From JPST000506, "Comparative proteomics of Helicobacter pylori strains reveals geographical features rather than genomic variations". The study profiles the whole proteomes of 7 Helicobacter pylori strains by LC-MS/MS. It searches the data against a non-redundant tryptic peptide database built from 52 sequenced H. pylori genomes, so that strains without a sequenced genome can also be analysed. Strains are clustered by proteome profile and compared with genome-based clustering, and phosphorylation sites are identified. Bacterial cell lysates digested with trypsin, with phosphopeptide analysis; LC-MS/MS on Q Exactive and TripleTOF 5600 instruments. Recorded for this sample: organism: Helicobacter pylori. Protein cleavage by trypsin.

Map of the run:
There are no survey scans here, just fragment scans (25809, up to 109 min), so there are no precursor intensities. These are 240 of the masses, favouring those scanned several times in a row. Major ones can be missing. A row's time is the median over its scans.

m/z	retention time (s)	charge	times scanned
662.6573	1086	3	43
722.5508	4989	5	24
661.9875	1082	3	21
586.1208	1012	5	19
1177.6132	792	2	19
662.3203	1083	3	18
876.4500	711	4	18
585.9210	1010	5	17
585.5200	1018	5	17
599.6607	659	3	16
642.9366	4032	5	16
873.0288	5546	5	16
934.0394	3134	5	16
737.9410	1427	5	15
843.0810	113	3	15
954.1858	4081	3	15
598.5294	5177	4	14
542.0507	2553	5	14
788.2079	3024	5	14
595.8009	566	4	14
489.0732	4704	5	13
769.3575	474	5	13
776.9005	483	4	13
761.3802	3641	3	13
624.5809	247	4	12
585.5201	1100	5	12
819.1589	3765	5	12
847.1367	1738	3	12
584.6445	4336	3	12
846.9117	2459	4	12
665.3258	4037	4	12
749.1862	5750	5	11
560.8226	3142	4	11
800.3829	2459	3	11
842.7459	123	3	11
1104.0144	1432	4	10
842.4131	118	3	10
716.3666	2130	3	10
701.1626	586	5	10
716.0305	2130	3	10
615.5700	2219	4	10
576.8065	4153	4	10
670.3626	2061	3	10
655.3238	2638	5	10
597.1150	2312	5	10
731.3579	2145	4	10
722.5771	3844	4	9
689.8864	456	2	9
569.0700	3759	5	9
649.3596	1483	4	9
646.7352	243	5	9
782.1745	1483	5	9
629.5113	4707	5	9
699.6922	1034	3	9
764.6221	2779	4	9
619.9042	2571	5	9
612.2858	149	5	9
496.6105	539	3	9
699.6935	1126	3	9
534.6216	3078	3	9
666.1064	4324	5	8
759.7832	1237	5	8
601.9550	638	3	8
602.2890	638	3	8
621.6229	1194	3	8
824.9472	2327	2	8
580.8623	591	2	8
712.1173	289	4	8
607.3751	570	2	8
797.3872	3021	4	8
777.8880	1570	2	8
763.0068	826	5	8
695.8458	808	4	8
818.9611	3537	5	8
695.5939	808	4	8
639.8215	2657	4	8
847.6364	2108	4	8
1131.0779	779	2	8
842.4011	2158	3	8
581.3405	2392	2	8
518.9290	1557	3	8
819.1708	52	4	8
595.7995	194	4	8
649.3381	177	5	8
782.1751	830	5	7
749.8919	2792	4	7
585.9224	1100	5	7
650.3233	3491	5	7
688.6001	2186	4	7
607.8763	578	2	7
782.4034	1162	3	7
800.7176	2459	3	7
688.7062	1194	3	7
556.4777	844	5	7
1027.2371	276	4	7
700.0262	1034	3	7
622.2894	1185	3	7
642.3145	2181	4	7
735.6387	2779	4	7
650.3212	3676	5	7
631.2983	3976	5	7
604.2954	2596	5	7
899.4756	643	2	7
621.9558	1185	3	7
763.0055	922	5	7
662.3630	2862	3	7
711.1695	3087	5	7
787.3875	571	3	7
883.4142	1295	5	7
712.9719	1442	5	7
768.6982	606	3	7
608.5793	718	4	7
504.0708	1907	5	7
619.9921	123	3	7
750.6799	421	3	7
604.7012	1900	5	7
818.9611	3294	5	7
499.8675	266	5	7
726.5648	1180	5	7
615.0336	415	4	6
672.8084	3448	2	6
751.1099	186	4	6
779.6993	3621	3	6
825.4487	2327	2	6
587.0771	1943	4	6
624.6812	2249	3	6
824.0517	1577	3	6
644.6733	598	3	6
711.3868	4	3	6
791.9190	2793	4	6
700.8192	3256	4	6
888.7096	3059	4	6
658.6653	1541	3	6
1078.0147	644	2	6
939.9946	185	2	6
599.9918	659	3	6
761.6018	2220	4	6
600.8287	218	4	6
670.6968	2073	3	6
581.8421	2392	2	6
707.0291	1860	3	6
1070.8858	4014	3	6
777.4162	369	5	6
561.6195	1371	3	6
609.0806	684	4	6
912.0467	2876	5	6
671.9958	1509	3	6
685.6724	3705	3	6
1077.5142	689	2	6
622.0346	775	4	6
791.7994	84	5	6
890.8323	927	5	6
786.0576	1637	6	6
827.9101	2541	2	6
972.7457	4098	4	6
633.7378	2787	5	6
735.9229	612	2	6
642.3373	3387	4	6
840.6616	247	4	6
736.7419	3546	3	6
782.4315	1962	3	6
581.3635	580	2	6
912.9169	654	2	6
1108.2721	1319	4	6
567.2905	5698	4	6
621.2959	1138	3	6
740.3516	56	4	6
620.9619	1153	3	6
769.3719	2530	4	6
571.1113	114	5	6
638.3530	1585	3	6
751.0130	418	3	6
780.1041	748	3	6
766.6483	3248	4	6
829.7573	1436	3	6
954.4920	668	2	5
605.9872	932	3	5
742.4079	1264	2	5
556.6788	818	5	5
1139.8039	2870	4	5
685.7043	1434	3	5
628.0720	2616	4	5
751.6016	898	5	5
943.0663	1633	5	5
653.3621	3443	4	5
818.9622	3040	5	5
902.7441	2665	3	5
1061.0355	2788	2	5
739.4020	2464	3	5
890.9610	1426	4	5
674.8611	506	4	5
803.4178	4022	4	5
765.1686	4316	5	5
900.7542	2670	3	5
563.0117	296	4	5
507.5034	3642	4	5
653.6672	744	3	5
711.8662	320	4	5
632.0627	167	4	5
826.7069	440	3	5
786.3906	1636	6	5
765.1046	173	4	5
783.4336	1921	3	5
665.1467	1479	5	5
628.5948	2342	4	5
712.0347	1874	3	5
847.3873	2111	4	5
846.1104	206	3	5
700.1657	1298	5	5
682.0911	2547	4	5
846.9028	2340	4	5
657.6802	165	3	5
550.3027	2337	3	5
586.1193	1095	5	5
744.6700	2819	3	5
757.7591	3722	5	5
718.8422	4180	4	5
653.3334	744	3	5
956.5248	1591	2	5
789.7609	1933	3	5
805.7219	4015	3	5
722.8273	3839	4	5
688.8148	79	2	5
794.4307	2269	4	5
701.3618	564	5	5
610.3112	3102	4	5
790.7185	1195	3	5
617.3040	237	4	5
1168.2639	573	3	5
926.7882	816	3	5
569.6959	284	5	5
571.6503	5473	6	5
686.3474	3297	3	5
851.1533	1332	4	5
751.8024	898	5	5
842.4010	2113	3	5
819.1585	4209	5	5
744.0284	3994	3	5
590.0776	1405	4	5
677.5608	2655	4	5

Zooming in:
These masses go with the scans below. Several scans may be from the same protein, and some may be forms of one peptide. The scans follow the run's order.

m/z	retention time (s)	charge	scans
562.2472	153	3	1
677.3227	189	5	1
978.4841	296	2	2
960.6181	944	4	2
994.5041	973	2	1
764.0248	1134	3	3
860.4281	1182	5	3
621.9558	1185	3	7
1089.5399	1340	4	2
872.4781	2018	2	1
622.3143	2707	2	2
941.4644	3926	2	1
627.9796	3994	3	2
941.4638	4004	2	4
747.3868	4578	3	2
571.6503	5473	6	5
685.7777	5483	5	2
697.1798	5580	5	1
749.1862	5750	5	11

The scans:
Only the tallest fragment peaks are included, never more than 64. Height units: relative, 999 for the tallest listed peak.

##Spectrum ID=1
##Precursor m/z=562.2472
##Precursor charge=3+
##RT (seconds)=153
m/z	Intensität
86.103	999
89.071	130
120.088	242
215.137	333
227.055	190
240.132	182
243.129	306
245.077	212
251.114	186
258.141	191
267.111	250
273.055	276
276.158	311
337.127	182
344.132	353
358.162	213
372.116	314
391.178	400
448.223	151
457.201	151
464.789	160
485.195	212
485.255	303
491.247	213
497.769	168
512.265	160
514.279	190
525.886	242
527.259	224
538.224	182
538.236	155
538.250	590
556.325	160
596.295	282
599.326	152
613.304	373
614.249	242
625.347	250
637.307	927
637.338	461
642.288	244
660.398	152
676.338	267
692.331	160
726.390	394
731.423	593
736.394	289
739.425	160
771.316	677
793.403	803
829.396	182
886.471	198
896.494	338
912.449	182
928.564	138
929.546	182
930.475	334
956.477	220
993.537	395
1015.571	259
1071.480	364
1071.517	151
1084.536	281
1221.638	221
Assignment: C[Pyro-carbamidomethyl]EVLEDYGVVFDEK
Match confidence: 75%
Fragment assignments:
| m/z | ion |
|---|---|
| 258.141 | y2-H2O |
| 273.055 | b2 |
| 276.158 | y2 |
| 344.132 | a3 |
| 358.162 | int. LED |
| 372.116 | b3 |
| 391.178 | y3 |
| 538.250 | y4 |
| 614.249 | b5 |
| 637.307 | y5 |
| 736.394 | y6 |
| 793.403 | y7 |
| 956.477 | y8 |
| 1071.517 | y9 |

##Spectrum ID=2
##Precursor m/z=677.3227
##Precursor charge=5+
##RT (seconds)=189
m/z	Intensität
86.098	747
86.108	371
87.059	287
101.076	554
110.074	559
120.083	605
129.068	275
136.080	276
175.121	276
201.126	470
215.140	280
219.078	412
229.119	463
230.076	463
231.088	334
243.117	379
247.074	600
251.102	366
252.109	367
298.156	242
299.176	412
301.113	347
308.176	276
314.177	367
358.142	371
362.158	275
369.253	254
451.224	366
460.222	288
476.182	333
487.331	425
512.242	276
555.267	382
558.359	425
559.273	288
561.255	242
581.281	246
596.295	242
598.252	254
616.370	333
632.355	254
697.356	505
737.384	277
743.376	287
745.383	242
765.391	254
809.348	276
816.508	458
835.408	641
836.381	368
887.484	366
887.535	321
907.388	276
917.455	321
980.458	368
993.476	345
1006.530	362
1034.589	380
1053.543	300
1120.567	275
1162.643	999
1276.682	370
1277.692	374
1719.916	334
Assignment: GANDYIDMFEDTHTLFVHNQFASLEALKR
Match confidence: 90%
Fragment assignments:
| m/z | ion |
|---|---|
| 86.098 | immonium L/I |
| 110.074 | immonium H |
| 120.083 | immonium F |
| 129.068 | b2 |
| 175.121 | y1 |
| 301.113 | int. AND |
| 358.142 | b4 |
| 487.331 | y4 |
| 616.370 | y5 |
| 816.508 | y7 |
| 887.535 | y8 |
| 1034.589 | y9 |
| 1162.643 | y10 |
| 1276.682 | y11 |
| 1277.692 | y11 iso1 |

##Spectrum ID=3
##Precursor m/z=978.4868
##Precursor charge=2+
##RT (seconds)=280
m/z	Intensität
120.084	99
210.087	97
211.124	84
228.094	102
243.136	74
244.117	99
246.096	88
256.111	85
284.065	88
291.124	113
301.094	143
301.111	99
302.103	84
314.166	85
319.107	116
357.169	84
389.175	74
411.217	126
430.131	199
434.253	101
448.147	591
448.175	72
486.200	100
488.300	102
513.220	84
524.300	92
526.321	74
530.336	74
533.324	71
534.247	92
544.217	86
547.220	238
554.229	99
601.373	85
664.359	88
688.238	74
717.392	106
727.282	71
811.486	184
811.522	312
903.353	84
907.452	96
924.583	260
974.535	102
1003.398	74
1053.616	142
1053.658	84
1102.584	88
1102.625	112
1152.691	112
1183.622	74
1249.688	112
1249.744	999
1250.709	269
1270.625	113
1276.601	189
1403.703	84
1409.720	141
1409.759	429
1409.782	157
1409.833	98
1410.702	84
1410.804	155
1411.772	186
Assignment: [Carbamidomethyl]-C[Carbamidomethyl]TEVC[Carbamidomethyl]PVEIPLAELIR
Match confidence: 75%
Fragment assignments:
| m/z | ion |
|---|---|
| 301.094 | b2-H2O |
| 319.107 | b2 |
| 430.131 | b3-H2O |
| 448.147 | b3 |
| 486.200 | int. EVC[Carbamidomethyl]P |
| 530.336 | y4 |
| 547.220 | b4 |
| 601.373 | y5 |
| 903.353 | b7 |
| 924.583 | y8 |
| 1053.616 | y9 |
| 1152.691 | y10 |
| 1249.744 | y11 |
| 1409.782 | y12 |

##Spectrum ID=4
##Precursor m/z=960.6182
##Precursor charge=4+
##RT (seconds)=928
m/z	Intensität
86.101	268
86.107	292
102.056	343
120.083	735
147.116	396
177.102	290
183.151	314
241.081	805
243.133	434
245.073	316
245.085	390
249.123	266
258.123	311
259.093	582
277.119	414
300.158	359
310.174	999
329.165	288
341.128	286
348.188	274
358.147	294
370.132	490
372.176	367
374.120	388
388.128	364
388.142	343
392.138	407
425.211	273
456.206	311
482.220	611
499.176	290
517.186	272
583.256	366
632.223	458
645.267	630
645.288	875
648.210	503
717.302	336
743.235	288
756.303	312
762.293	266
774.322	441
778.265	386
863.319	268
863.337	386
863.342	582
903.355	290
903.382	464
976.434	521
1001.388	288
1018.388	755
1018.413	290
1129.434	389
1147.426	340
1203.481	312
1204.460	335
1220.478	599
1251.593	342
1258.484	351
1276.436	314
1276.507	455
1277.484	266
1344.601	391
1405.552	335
Assignment: MKDYEDELEDFEEEELEGFEEEDEEYNDYK
Match confidence: 60%
Fragment assignments:
| m/z | ion |
|---|---|
| 102.056 | immonium E |
| 120.083 | immonium F |
| 310.174 | y2 |
| 358.147 | b3-NH3 |
| 425.211 | y3 |
| 1204.460 | y9 |
| 1277.484 | y20-H2O^2 |

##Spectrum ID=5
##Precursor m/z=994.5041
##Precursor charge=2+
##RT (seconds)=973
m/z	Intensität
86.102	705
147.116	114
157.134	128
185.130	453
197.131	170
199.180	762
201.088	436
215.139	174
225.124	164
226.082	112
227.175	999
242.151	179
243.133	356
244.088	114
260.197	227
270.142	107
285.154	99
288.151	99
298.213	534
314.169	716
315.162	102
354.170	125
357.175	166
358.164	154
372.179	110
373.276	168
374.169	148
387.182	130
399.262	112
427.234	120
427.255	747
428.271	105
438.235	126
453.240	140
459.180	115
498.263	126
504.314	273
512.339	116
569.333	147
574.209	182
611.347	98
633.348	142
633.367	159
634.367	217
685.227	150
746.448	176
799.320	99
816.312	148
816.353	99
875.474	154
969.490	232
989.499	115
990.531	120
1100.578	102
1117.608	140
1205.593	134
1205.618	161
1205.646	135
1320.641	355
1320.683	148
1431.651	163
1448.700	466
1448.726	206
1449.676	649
Assignment: ILAEIEDSQNEIEMLLK
Match confidence: 99%
Fragment assignments:
| m/z | ion |
|---|---|
| 199.180 | a2 |
| 227.175 | b2 |
| 260.197 | y2 |
| 298.213 | b3 |
| 314.169 | int. LAE |
| 357.175 | int. NEI |
| 358.164 | int. IED |
| 372.179 | int. EIE |
| 373.276 | y3 |
| 399.262 | a4 |
| 427.255 | b4 |
| 459.180 | int. SQNE |
| 504.314 | y4 |
| 633.367 | y5 |
| 746.448 | y6 |
| 875.474 | y7 |
| 1100.578 | y9-NH3 |
| 1117.608 | y9 |
| 1431.651 | y12-NH3 |
| 1448.700 | y12 |

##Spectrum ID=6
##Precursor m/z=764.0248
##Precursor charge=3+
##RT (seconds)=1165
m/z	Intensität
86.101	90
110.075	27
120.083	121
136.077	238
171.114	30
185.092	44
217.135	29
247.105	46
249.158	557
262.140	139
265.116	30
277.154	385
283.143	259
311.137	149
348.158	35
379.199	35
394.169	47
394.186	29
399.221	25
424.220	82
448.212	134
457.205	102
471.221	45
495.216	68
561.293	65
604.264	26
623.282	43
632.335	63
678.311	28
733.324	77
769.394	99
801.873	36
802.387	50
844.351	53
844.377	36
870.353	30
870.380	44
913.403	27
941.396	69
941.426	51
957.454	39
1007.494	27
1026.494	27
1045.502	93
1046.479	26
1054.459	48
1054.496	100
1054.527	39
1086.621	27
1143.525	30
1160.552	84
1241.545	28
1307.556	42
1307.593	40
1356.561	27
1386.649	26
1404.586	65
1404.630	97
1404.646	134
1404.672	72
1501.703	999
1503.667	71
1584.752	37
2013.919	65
Assignment: IYFYTTPPFDFEHALWDK
Match confidence: 99%
Fragment assignments:
| m/z | ion |
|---|---|
| 120.083 | immonium F |
| 136.077 | immonium Y |
| 247.105 | int. YT-H2O |
| 249.158 | a2 |
| 262.140 | y2 |
| 265.116 | int. YT |
| 277.154 | b2 |
| 283.143 | int. YF-CO |
| 311.137 | int. YF |
| 424.220 | b3 |
| 448.212 | y3 |
| 457.205 | int. PPFD |
| 561.293 | y4 |
| 632.335 | y5 |
| 769.394 | y6 |
| 801.873 | y13^2 |
| 1045.502 | y8 |
| 1307.593 | y10 |
| 1386.649 | y11-H2O |
| 1404.646 | y11 |
| 1501.703 | y12 |
| 1503.667 | b12-H2O |
| 1584.752 | y13-H2O |
| 2013.919 | y16 |

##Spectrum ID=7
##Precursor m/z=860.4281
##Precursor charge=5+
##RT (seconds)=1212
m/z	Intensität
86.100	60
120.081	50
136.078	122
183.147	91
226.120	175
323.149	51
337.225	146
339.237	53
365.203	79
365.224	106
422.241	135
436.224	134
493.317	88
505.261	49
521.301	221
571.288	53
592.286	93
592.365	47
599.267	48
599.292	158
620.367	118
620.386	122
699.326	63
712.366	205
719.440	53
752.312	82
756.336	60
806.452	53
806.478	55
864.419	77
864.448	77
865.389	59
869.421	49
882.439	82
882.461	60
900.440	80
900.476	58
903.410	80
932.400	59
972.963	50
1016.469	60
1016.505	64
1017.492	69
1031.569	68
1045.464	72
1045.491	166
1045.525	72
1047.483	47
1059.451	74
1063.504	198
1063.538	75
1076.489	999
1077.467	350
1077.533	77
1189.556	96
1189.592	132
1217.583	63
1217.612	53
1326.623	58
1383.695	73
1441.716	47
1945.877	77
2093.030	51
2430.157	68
Assignment: IGGHAYLSTYPGPIGVVVSPQLFGLNNYGHIPNLC[Carbamidomethyl]SLC[Carbamidomethyl]GR
Match confidence: 90%
Fragment assignments:
| m/z | ion |
|---|---|
| 120.081 | immonium F |
| 136.078 | immonium Y |
| 436.224 | b5 |
| 505.261 | y4 |
| 521.301 | int. PGPIGV |
| 592.286 | y5 |
| 599.292 | b6 |
| 712.366 | b7 |
| 752.312 | y6 |
| 865.389 | y7 |
| 882.439 | b9-H2O |
| 882.461 | b18-H2O^2 |
| 900.440 | b9 |
| 972.963 | y17^2 |
| 1045.525 | b10-H2O |
| 1059.451 | y9-NH3 |
| 1063.504 | b10 |
| 1076.489 | y9 |
| 1189.592 | y10 |
| 1217.583 | b12 |
| 1326.623 | y11 |
| 2093.030 | y39^2 |
| 2430.157 | y21 |

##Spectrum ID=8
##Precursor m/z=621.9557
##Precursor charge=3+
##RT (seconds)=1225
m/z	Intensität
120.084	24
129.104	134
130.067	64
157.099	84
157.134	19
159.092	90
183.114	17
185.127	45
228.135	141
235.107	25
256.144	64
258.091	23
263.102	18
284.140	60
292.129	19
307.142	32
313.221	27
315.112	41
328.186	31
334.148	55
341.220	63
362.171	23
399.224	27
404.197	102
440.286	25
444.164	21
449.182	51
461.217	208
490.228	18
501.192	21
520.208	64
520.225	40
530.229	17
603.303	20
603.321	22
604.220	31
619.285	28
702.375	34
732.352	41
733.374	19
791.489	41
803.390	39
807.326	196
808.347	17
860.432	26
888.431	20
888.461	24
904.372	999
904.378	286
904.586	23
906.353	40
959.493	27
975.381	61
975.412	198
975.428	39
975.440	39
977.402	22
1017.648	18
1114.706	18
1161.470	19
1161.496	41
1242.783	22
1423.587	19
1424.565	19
Assignment: GVALVDFWAPWC[Carbamidomethyl]GPC[Carbamidomethyl]K at M+1
Match confidence: 90%
Fragment assignments:
| m/z | ion |
|---|---|
| 120.084 | immonium F |
| 129.104 | a2 |
| 157.099 | b2 |
| 157.134 | int. AL-CO |
| 159.092 | immonium W |
| 185.127 | int. AL |
| 228.135 | b3 |
| 235.107 | int. DF-CO |
| 256.144 | int. PW-CO |
| 258.091 | int. PC[Carbamidomethyl] |
| 263.102 | int. DF |
| 284.140 | int. PW |
| 307.142 | y2 |
| 313.221 | a4 |
| 315.112 | int. C[Carbamidomethyl]GP |
| 328.186 | int. LVD |
| 341.220 | b4 |
| 362.171 | int. VDF |
| 399.224 | int. ALVD |
| 404.197 | y3 |
| 440.286 | b5 |
| 449.182 | int. DFW |
| 461.217 | y4 |
| 501.192 | int. PWC[Carbamidomethyl]G |
| 604.220 | y5-NH3 |
| 702.375 | b7 |
| 807.326 | y6 |
| 888.461 | b8 |
| 904.378 | y7 |
| 959.493 | b9 |
| 975.412 | y8 |
| 1161.496 | y9 |
| 1423.587 | y11 |

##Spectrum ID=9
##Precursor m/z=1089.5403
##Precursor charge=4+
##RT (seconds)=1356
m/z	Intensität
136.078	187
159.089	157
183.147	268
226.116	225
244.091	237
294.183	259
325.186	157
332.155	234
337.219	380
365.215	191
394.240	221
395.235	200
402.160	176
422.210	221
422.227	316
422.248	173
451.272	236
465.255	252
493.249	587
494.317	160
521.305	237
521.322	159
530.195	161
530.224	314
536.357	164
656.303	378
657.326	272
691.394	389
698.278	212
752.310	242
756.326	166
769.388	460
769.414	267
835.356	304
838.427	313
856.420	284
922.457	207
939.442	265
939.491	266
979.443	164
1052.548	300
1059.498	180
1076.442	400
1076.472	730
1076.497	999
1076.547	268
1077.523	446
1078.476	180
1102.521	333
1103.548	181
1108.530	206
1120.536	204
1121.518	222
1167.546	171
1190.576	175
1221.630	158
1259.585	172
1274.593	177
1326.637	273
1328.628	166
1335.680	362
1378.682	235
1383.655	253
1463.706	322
Assignment: [Carbamidomethyl]-IGGHAYLSTYPGPIGVVVSPQLFGLNNYGHIPNLC[Carbamidomethyl]SLC[Carbamidomethyl]GR
Match confidence: 30%
Other contenders: IGGH[Carbamidomethyl]AYLSTYPGPIGVVVSPQLFGLNNYGHIPNLC[Carbamidomethyl]SLC[Carbamidomethyl]GR (10%)
Too few site-determining ions to place the modification firmly.
Fragment assignments for the leading candidate:
| m/z | ion |
|---|---|
| 136.078 | immonium Y |
| 325.186 | int. IPN |
| 365.215 | int. PGPI |
| 422.210 | b4 |
| 465.255 | a5 |
| 493.249 | b5 |
| 521.305 | int. PGPIGV |
| 656.303 | b6 |
| 752.310 | y6 |
| 769.388 | b7 |
| 838.427 | b8-H2O |
| 856.420 | b8 |
| 939.442 | b9-H2O |
| 979.443 | y8 |
| 1076.497 | y9 |
| 1102.521 | b10-H2O |
| 1120.536 | b10 |
| 1274.593 | b12 |
| 1326.637 | y11 |
| 1383.655 | y12 |

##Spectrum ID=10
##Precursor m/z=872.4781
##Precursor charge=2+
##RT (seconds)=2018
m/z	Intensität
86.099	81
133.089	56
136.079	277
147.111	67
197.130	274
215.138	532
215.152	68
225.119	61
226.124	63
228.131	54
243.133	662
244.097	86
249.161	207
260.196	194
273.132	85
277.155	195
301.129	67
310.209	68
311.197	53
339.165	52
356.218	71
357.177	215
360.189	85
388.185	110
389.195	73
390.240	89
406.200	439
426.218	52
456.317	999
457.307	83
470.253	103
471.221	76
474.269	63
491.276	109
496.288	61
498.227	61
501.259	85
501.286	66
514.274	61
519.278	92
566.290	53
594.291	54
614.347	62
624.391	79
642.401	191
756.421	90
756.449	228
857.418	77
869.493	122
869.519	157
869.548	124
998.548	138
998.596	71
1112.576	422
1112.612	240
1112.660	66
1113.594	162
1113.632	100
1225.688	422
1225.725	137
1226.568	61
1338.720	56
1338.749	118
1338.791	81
Assignment: ELYLLNEINWPVIK
Match confidence: 99%
Fragment assignments:
| m/z | ion |
|---|---|
| 147.111 | y1 |
| 197.130 | int. PV |
| 215.138 | a2 |
| 243.133 | b2 |
| 249.161 | int. LY-CO |
| 260.196 | y2 |
| 273.132 | int. NW-CO |
| 277.155 | int. LY |
| 301.129 | int. NW |
| 310.209 | int. PVI |
| 339.165 | int. LNE-H2O |
| 357.177 | int. LNE |
| 388.185 | b3-H2O |
| 390.240 | int. LYL |
| 406.200 | b3 |
| 456.317 | y4 |
| 471.221 | int. NEIN |
| 491.276 | y8-NH3^2 |
| 496.288 | int. WPVI |
| 519.278 | b4 |
| 614.347 | b5-H2O |
| 642.401 | y5 |
| 756.449 | y6 |
| 869.519 | y7 |
| 998.548 | y8 |
| 1112.612 | y9 |
| 1225.688 | y10 |
| 1338.791 | y11 |

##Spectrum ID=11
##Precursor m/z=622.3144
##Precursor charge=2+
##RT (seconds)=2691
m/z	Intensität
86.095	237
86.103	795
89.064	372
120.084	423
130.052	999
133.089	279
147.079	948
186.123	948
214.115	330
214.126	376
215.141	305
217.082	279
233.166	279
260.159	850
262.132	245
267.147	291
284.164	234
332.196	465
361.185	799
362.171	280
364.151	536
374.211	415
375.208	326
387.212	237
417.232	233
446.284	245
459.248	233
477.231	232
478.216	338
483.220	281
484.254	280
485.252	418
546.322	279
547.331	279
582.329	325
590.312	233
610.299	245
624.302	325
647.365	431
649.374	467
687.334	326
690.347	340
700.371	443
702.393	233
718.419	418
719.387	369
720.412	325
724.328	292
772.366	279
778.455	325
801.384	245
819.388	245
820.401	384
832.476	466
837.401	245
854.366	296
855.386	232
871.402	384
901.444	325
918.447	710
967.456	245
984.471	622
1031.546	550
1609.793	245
Assignment: NVFFTDFIIQ
Match confidence: 99%
Fragment assignments:
| m/z | ion |
|---|---|
| 86.095 | immonium L/I |
| 130.052 | y1-NH3 |
| 147.079 | y1 |
| 186.123 | a2 |
| 214.115 | b2 |
| 260.159 | y2 |
| 361.185 | b3 |
| 364.151 | int. FTD |
| 477.231 | int. TDFI |
| 724.328 | b6 |
| 854.366 | b7-NH3 |
| 871.402 | b7 |
| 967.456 | b8-NH3 |
| 984.471 | b8 |

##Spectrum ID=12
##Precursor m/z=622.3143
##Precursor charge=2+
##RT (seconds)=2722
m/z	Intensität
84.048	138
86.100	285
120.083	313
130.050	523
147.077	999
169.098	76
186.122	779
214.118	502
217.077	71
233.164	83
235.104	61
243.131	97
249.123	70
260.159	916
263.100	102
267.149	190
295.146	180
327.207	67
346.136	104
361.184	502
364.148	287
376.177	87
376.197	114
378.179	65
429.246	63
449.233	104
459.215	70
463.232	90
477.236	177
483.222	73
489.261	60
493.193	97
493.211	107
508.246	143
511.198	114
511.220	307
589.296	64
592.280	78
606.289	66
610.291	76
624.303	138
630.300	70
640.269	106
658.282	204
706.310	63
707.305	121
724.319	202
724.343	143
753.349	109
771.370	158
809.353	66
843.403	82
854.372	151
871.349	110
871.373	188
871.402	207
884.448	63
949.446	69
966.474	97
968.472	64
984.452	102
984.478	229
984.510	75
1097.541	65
Same precursor as scan 11. The peaks in common include that scan's b2, b3, b6, b7, b8, y1 and y2.
Assignment: NVFFTDFIIQ
Match confidence: 99%
Fragment assignments:
| m/z | ion |
|---|---|
| 120.083 | immonium F |
| 130.050 | y1-NH3 |
| 147.077 | y1 |
| 186.122 | a2 |
| 214.118 | b2 |
| 243.131 | y2-NH3 |
| 249.123 | int. FT |
| 260.159 | y2 |
| 263.100 | int. DF |
| 346.136 | int. FTD-H2O |
| 361.184 | b3 |
| 364.148 | int. FTD |
| 508.246 | b4 |
| 511.220 | int. FFTD |
| 592.280 | b5-NH3 |
| 706.310 | b6-H2O |
| 707.305 | b6-NH3 |
| 724.319 | b6 |
| 843.403 | a7 |
| 854.372 | b7-NH3 |
| 871.402 | b7 |
| 966.474 | b8-H2O |
| 984.478 | b8 |

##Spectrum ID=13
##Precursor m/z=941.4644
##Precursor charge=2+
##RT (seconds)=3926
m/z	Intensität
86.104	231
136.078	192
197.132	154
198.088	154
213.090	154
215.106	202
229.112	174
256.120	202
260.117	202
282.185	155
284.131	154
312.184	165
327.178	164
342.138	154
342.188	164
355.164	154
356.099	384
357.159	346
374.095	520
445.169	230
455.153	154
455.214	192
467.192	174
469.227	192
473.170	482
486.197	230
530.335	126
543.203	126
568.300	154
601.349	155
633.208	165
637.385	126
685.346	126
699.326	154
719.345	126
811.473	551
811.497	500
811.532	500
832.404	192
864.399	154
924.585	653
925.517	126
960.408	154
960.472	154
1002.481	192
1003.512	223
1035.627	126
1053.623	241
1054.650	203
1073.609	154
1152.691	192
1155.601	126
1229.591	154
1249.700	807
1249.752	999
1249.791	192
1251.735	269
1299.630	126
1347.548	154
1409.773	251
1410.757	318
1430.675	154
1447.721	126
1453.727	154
Assignment: C[Pyro-carbamidomethyl]TEVC[Carbamidomethyl]PVEIPLAELIR
Match confidence: 70%
Fragment assignments:
| m/z | ion |
|---|---|
| 357.159 | int. VC[Carbamidomethyl]P |
| 374.095 | b3 |
| 455.153 | b4-H2O |
| 473.170 | b4 |
| 486.197 | int. EVC[Carbamidomethyl]P |
| 530.335 | y4 |
| 633.208 | b5 |
| 637.385 | int. PLAELI |
| 811.497 | y7 |
| 924.585 | y8 |
| 1035.627 | y9-H2O |
| 1053.623 | y9 |
| 1152.691 | y10 |
| 1249.752 | y11 |
| 1409.773 | y12 |

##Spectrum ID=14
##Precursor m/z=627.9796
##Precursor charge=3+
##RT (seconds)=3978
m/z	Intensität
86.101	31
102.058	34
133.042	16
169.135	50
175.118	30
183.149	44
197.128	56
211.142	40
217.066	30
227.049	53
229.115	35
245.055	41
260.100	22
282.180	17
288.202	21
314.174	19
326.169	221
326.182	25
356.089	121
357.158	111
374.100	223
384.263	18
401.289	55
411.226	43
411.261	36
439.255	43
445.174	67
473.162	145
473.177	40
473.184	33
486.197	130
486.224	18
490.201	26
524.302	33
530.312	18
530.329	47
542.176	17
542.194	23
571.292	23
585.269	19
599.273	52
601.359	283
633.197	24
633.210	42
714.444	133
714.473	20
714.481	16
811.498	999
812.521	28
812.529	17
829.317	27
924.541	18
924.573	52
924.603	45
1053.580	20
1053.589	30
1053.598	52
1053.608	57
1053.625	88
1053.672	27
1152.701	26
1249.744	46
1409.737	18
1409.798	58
Assignment: C[Pyro-carbamidomethyl]TEVC[Carbamidomethyl]PVEIPLAELIR
Match confidence: 75%
Fragment assignments:
| m/z | ion |
|---|---|
| 133.042 | immonium C(cam) |
| 175.118 | y1 |
| 183.149 | int. IP-CO |
| 197.128 | int. PV |
| 211.142 | int. IP |
| 217.066 | a2 |
| 227.049 | b2-H2O |
| 229.115 | int. EV |
| 245.055 | b2 |
| 282.180 | int. PLA |
| 288.202 | y2 |
| 326.169 | int. PVE |
| 356.089 | b3-H2O |
| 357.158 | int. VC[Carbamidomethyl]P |
| 374.100 | b3 |
| 384.263 | y3-NH3 |
| 401.289 | y3 |
| 439.255 | int. PVEI |
| 445.174 | a4 |
| 473.177 | b4 |
| 486.197 | int. EVC[Carbamidomethyl]P |
| 524.302 | int. PLAEL |
| 530.329 | y4 |
| 601.359 | y5 |
| 633.197 | b5 |
| 714.444 | y6 |
| 811.498 | y7 |
| 829.317 | b7 |
| 924.573 | y8 |
| 1053.625 | y9 |
| 1152.701 | y10 |
| 1249.744 | y11 |
| 1409.798 | y12 |

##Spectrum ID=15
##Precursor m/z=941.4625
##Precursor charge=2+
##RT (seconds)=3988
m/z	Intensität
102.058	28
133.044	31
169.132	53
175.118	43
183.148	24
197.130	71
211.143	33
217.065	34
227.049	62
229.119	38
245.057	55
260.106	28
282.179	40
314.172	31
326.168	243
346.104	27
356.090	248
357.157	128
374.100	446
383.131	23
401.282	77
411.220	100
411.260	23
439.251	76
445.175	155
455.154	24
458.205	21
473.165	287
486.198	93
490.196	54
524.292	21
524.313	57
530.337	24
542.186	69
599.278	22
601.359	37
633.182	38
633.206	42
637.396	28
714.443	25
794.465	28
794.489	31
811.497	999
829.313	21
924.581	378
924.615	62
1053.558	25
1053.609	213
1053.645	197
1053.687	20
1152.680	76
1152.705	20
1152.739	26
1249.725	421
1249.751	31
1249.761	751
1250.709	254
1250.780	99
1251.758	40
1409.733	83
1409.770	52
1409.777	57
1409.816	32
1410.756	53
Assignment: C[Pyro-carbamidomethyl]TEVC[Carbamidomethyl]PVEIPLAELIR
Match confidence: 75%
Fragment assignments:
| m/z | ion |
|---|---|
| 133.044 | immonium C(cam) |
| 175.118 | y1 |
| 183.148 | int. IP-CO |
| 211.143 | int. IP |
| 217.065 | a2 |
| 227.049 | b2-H2O |
| 229.119 | int. EV |
| 245.057 | b2 |
| 260.106 | int. VC[Carbamidomethyl] |
| 282.179 | int. PLA |
| 314.172 | int. LAE |
| 326.168 | int. PVE |
| 346.104 | a3 |
| 356.090 | b3-H2O |
| 357.157 | int. VC[Carbamidomethyl]P |
| 374.100 | b3 |
| 401.282 | y3 |
| 411.220 | int. PLAE |
| 439.251 | int. PVEI |
| 445.175 | a4 |
| 455.154 | b4-H2O |
| 473.165 | b4 |
| 486.198 | int. EVC[Carbamidomethyl]P |
| 490.196 | int. TEVC[Carbamidomethyl] |
| 530.337 | y4 |
| 601.359 | y5 |
| 633.206 | b5 |
| 714.443 | y6 |
| 794.489 | y7-NH3 |
| 811.497 | y7 |
| 829.313 | b7 |
| 924.581 | y8 |
| 1053.645 | y9 |
| 1152.705 | y10 |
| 1249.751 | y11 |
| 1409.777 | y12 |

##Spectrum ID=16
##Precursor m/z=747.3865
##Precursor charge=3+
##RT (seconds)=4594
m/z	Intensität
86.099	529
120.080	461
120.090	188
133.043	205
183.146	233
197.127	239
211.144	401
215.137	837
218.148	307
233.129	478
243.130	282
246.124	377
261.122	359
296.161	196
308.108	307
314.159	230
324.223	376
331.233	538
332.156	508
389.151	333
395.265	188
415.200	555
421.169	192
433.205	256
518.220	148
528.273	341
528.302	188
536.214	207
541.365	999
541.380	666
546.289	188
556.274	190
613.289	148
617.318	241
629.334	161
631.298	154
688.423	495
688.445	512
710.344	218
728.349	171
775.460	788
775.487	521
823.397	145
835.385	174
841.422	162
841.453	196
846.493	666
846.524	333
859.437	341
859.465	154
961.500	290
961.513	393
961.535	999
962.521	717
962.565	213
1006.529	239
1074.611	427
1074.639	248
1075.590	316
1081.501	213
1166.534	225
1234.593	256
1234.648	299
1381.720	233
Assignment: EIAPYATLFC[Carbamidomethyl]IDASFPILAK
Match confidence: 99%
Fragment assignments:
| m/z | ion |
|---|---|
| 86.099 | immonium L/I |
| 120.080 | immonium F |
| 133.043 | immonium C(cam) |
| 211.144 | int. PI |
| 215.137 | a2 |
| 218.148 | y2 |
| 233.129 | int. PY-CO |
| 243.130 | b2 |
| 261.122 | int. PY |
| 296.161 | b3-H2O |
| 308.108 | int. FC[Carbamidomethyl] |
| 331.233 | y3 |
| 395.265 | int. PILA |
| 421.169 | int. DASF |
| 433.205 | int. PYAT |
| 536.214 | int. FC[Carbamidomethyl]ID |
| 541.365 | y5 |
| 546.289 | int. PYATL |
| 556.274 | b5-H2O |
| 688.445 | y6 |
| 728.349 | b7-H2O |
| 775.460 | y7 |
| 841.453 | b8-H2O |
| 846.493 | y8 |
| 859.465 | b8 |
| 961.535 | y9 |
| 1006.529 | b9 |
| 1074.611 | y10 |
| 1166.534 | b10 |
| 1234.648 | y11 |
| 1381.720 | y12 |

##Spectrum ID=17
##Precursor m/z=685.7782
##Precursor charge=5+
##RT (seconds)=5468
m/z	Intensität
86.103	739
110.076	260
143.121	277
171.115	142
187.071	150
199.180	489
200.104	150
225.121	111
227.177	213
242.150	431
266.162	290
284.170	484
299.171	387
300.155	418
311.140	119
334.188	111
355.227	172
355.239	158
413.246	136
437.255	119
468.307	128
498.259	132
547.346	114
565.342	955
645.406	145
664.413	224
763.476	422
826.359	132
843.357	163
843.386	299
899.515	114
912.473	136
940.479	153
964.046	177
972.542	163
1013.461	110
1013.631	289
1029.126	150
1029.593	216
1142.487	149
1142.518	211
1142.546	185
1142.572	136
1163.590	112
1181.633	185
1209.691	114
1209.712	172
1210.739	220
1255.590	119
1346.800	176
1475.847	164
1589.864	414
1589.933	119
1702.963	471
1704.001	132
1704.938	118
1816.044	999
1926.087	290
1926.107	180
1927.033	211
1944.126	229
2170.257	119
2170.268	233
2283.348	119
Assignment: GIQAQETDLGELIIQLINEHPVHIVVPAIHK
Match confidence: 99%
Fragment assignments:
| m/z | ion |
|---|---|
| 143.121 | a2 |
| 171.115 | b2 |
| 187.071 | int. GE |
| 200.104 | int. QA |
| 242.150 | int. IQ |
| 266.162 | y2-H2O |
| 284.170 | y2 |
| 299.171 | b3 |
| 300.155 | int. LGE |
| 334.188 | int. HPV |
| 498.259 | b5 |
| 565.342 | y5 |
| 645.406 | int. PVHIVV |
| 664.413 | y6 |
| 763.476 | y7 |
| 826.359 | b8-NH3 |
| 843.386 | b8 |
| 899.515 | y16-H2O^2 |
| 964.046 | y17-NH3^2 |
| 1013.631 | y9 |
| 1142.546 | b11 |
| 1346.800 | y12 |
| 1475.847 | y13 |
| 1589.864 | y14 |
| 1702.963 | y15 |
| 1704.938 | b16-H2O |
| 1816.044 | y16 |
| 1926.107 | y17-H2O |
| 1944.126 | y17 |
| 2170.268 | y19 |
| 2283.348 | y20 |

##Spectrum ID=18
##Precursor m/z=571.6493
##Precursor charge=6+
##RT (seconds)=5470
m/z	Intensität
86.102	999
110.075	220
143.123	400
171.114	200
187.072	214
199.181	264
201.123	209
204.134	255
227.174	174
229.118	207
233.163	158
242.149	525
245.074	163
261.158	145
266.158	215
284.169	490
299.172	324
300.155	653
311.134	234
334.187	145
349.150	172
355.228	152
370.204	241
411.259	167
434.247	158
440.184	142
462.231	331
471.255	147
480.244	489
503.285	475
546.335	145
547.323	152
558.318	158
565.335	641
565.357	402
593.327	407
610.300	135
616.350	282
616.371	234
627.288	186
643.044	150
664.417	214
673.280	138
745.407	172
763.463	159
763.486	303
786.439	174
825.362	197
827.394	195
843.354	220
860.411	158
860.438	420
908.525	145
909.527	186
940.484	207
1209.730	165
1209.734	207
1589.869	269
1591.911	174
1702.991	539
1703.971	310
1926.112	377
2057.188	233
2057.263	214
The same neutral mass as scan 17, at another charge and at about the same time. The peaks in common include scan 17's b2, b3, y2, y5, y6, y7, y14 and y15.
Assignment: GIQAQETDLGELIIQLINEHPVHIVVPAIHK
Match confidence: 90%
Fragment assignments:
| m/z | ion |
|---|---|
| 171.114 | b2 |
| 266.158 | y2-H2O |
| 284.169 | y2 |
| 299.172 | b3 |
| 300.155 | int. LGE |
| 334.187 | int. HPV |
| 370.204 | b4 |
| 480.244 | b5-H2O |
| 546.335 | int. PVHIV |
| 565.335 | y5 |
| 664.417 | y6 |
| 763.486 | y7 |
| 786.439 | y14-H2O^2 |
| 825.362 | b8-H2O |
| 908.525 | y16^2 |
| 1209.734 | y11 |
| 1589.869 | y14 |
| 1702.991 | y15 |
| 1926.112 | y17-H2O |
| 2057.188 | y18 |

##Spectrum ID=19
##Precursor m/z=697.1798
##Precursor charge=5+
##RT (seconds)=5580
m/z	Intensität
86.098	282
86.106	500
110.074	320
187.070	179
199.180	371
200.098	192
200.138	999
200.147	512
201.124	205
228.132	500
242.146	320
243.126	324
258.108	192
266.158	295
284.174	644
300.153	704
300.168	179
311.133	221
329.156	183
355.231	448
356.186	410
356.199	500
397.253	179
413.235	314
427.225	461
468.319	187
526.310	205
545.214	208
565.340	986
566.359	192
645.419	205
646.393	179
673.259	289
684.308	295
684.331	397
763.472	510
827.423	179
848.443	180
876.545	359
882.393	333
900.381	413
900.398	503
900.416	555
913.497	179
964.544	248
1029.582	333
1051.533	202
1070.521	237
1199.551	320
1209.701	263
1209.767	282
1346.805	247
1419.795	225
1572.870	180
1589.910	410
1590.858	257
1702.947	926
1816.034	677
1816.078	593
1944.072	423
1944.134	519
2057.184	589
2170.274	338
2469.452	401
Relative to scan 17, this peptide measures about 57.01 Da heavier. Recurring here: that scan's y2, y5, y7, y12, y15, y16, y17 and y19. Shifted by that mass: scan 17's b8 to 900.398, b11 to 1199.551.
Assignment: [Carbamidomethyl]-GIQAQETDLGELIIQLINEHPVHIVVPAIHK
Match confidence: 75%
Fragment assignments:
| m/z | ion |
|---|---|
| 86.098 | immonium L/I |
| 110.074 | immonium H |
| 187.070 | int. GE |
| 200.138 | a2 |
| 228.132 | b2 |
| 258.108 | int. QE |
| 266.158 | y2-H2O |
| 284.174 | y2 |
| 300.153 | int. LGE |
| 355.231 | int. IIQ |
| 356.199 | b3 |
| 397.253 | y3 |
| 427.225 | b4 |
| 468.319 | int. LIIQ |
| 565.340 | y5 |
| 684.331 | b6 |
| 763.472 | y7 |
| 882.393 | b8-H2O |
| 900.398 | b8 |
| 1070.521 | b10 |
| 1199.551 | b11 |
| 1209.767 | y11 |
| 1346.805 | y12 |
| 1572.870 | y14-NH3 |
| 1589.910 | y14 |
| 1590.858 | b29-H2O^2 |
| 1702.947 | y15 |
| 1816.078 | y16 |
| 1944.134 | y17 |
| 2057.184 | y18 |
| 2170.274 | y19 |
| 2469.452 | y22 |

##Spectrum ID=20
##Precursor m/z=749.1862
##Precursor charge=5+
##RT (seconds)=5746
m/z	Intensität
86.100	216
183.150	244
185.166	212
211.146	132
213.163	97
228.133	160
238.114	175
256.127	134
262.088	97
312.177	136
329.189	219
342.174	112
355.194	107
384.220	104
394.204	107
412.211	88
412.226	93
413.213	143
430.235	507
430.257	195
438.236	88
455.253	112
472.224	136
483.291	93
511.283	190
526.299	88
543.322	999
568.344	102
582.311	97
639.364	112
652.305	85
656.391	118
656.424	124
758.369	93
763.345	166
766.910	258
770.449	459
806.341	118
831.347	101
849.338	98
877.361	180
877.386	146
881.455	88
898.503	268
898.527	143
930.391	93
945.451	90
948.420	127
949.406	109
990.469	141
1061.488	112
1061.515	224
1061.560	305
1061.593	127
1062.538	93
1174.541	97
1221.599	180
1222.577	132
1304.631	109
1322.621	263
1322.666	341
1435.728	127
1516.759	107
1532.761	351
Assignment: LVESFDDAAILNNLLAPSAVGVPITC[Carbamidomethyl]YQNIITGPR
Match confidence: 90%
Fragment assignments:
| m/z | ion |
|---|---|
| 185.166 | a2 |
| 213.163 | b2 |
| 228.133 | int. LN |
| 256.127 | int. APS |
| 329.189 | y3 |
| 342.174 | int. LNN |
| 355.194 | int. PSAV |
| 412.226 | y4-H2O |
| 413.213 | y4-NH3 |
| 430.235 | y4 |
| 511.283 | int. PSAVGV |
| 526.299 | y5-NH3 |
| 543.322 | y5 |
| 656.391 | y6 |
| 758.369 | y13-NH3^2 |
| 766.910 | y13^2 |
| 770.449 | y7 |
| 806.341 | b7 |
| 877.386 | b8 |
| 898.503 | y8 |
| 948.420 | b9 |
| 1061.515 | b10 |
| 1061.560 | y9 |
| 1221.599 | y10 |
| 1304.631 | y11-H2O |
| 1322.666 | y11 |
| 1435.728 | y12 |
| 1532.761 | y13 |

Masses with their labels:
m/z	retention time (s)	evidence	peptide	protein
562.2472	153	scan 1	C[Pyro-carbamidomethyl]EVLEDYGVVFDEK (uncertain)	HP_0267, if the peptide is right
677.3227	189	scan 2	GANDYIDMFEDTHTLFVHNQFASLEALKR	a variant or close relative of HP_0267
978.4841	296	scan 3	[Carbamidomethyl]-C[Carbamidomethyl]TEVC[Carbamidomethyl]PVEIPLAELIR (uncertain)	Iron-sulfur cluster-binding protein (A0A438W3E0), if the peptide is right
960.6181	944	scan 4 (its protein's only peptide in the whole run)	MKDYEDELEDFEEEELEGFEEEDEEYNDYK (uncertain)	Highly acidic protein (A0A0B2DZ90), if the peptide is right (rests on one peptide)
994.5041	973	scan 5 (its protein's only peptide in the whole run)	ILAEIEDSQNEIEMLLK	DUF2443 domain-containing protein (A0A024CAU4) (rests on one peptide)
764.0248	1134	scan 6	IYFYTTPPFDFEHALWDK	Nuclease (A0ABD4B532)
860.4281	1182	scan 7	IGGHAYLSTYPGPIGVVVSPQLFGLNNYGHIPNLC[Carbamidomethyl]SLC[Carbamidomethyl]GR	Iron-sulfur cluster-binding protein (A0A438W3E0)
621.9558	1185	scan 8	GVALVDFWAPWC[Carbamidomethyl]GPC[Carbamidomethyl]K at M+1	trxA
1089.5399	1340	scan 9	[Carbamidomethyl]-IGGHAYLSTYPGPIGVVVSPQLFGLNNYGHIPNLC[Carbamidomethyl]SLC[Carbamidomethyl]GR (only a guess)	Iron-sulfur cluster-binding protein (A0A438W3E0), if the peptide is right
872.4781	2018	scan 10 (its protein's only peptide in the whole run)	ELYLLNEINWPVIK	radA (rests on one peptide)
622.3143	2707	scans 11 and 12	NVFFTDFIIQ	fliL
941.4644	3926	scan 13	C[Pyro-carbamidomethyl]TEVC[Carbamidomethyl]PVEIPLAELIR (uncertain)	Iron-sulfur cluster-binding protein (A0A438W3E0), if the peptide is right
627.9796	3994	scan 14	C[Pyro-carbamidomethyl]TEVC[Carbamidomethyl]PVEIPLAELIR (uncertain)	Iron-sulfur cluster-binding protein (A0A438W3E0), if the peptide is right
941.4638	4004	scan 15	C[Pyro-carbamidomethyl]TEVC[Carbamidomethyl]PVEIPLAELIR (uncertain)	Iron-sulfur cluster-binding protein (A0A438W3E0), if the peptide is right
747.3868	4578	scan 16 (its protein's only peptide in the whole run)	EIAPYATLFC[Carbamidomethyl]IDASFPILAK	Motility accessory factor (A0A377RL73) (rests on one peptide)
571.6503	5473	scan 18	GIQAQETDLGELIIQLINEHPVHIVVPAIHK	Iron-sulfur cluster-binding protein (A0A438W3E0)
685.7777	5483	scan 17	GIQAQETDLGELIIQLINEHPVHIVVPAIHK	Iron-sulfur cluster-binding protein (A0A438W3E0)
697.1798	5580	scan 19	[Carbamidomethyl]-GIQAQETDLGELIIQLINEHPVHIVVPAIHK (uncertain)	Iron-sulfur cluster-binding protein (A0A438W3E0), if the peptide is right
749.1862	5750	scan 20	LVESFDDAAILNNLLAPSAVGVPITC[Carbamidomethyl]YQNIITGPR	Iron-sulfur cluster-binding protein (A0A438W3E0)

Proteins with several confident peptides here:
- Scans 7, 17, 18 and 20: 3 peptides of Iron-sulfur cluster-binding protein (DD776_01115, A0A438W3E0). These scans cover residues 131-161, 245-279 and 330-369 of its 481 residues. Scans 3, 9, 13, 14, 15 and 19 may belong here too.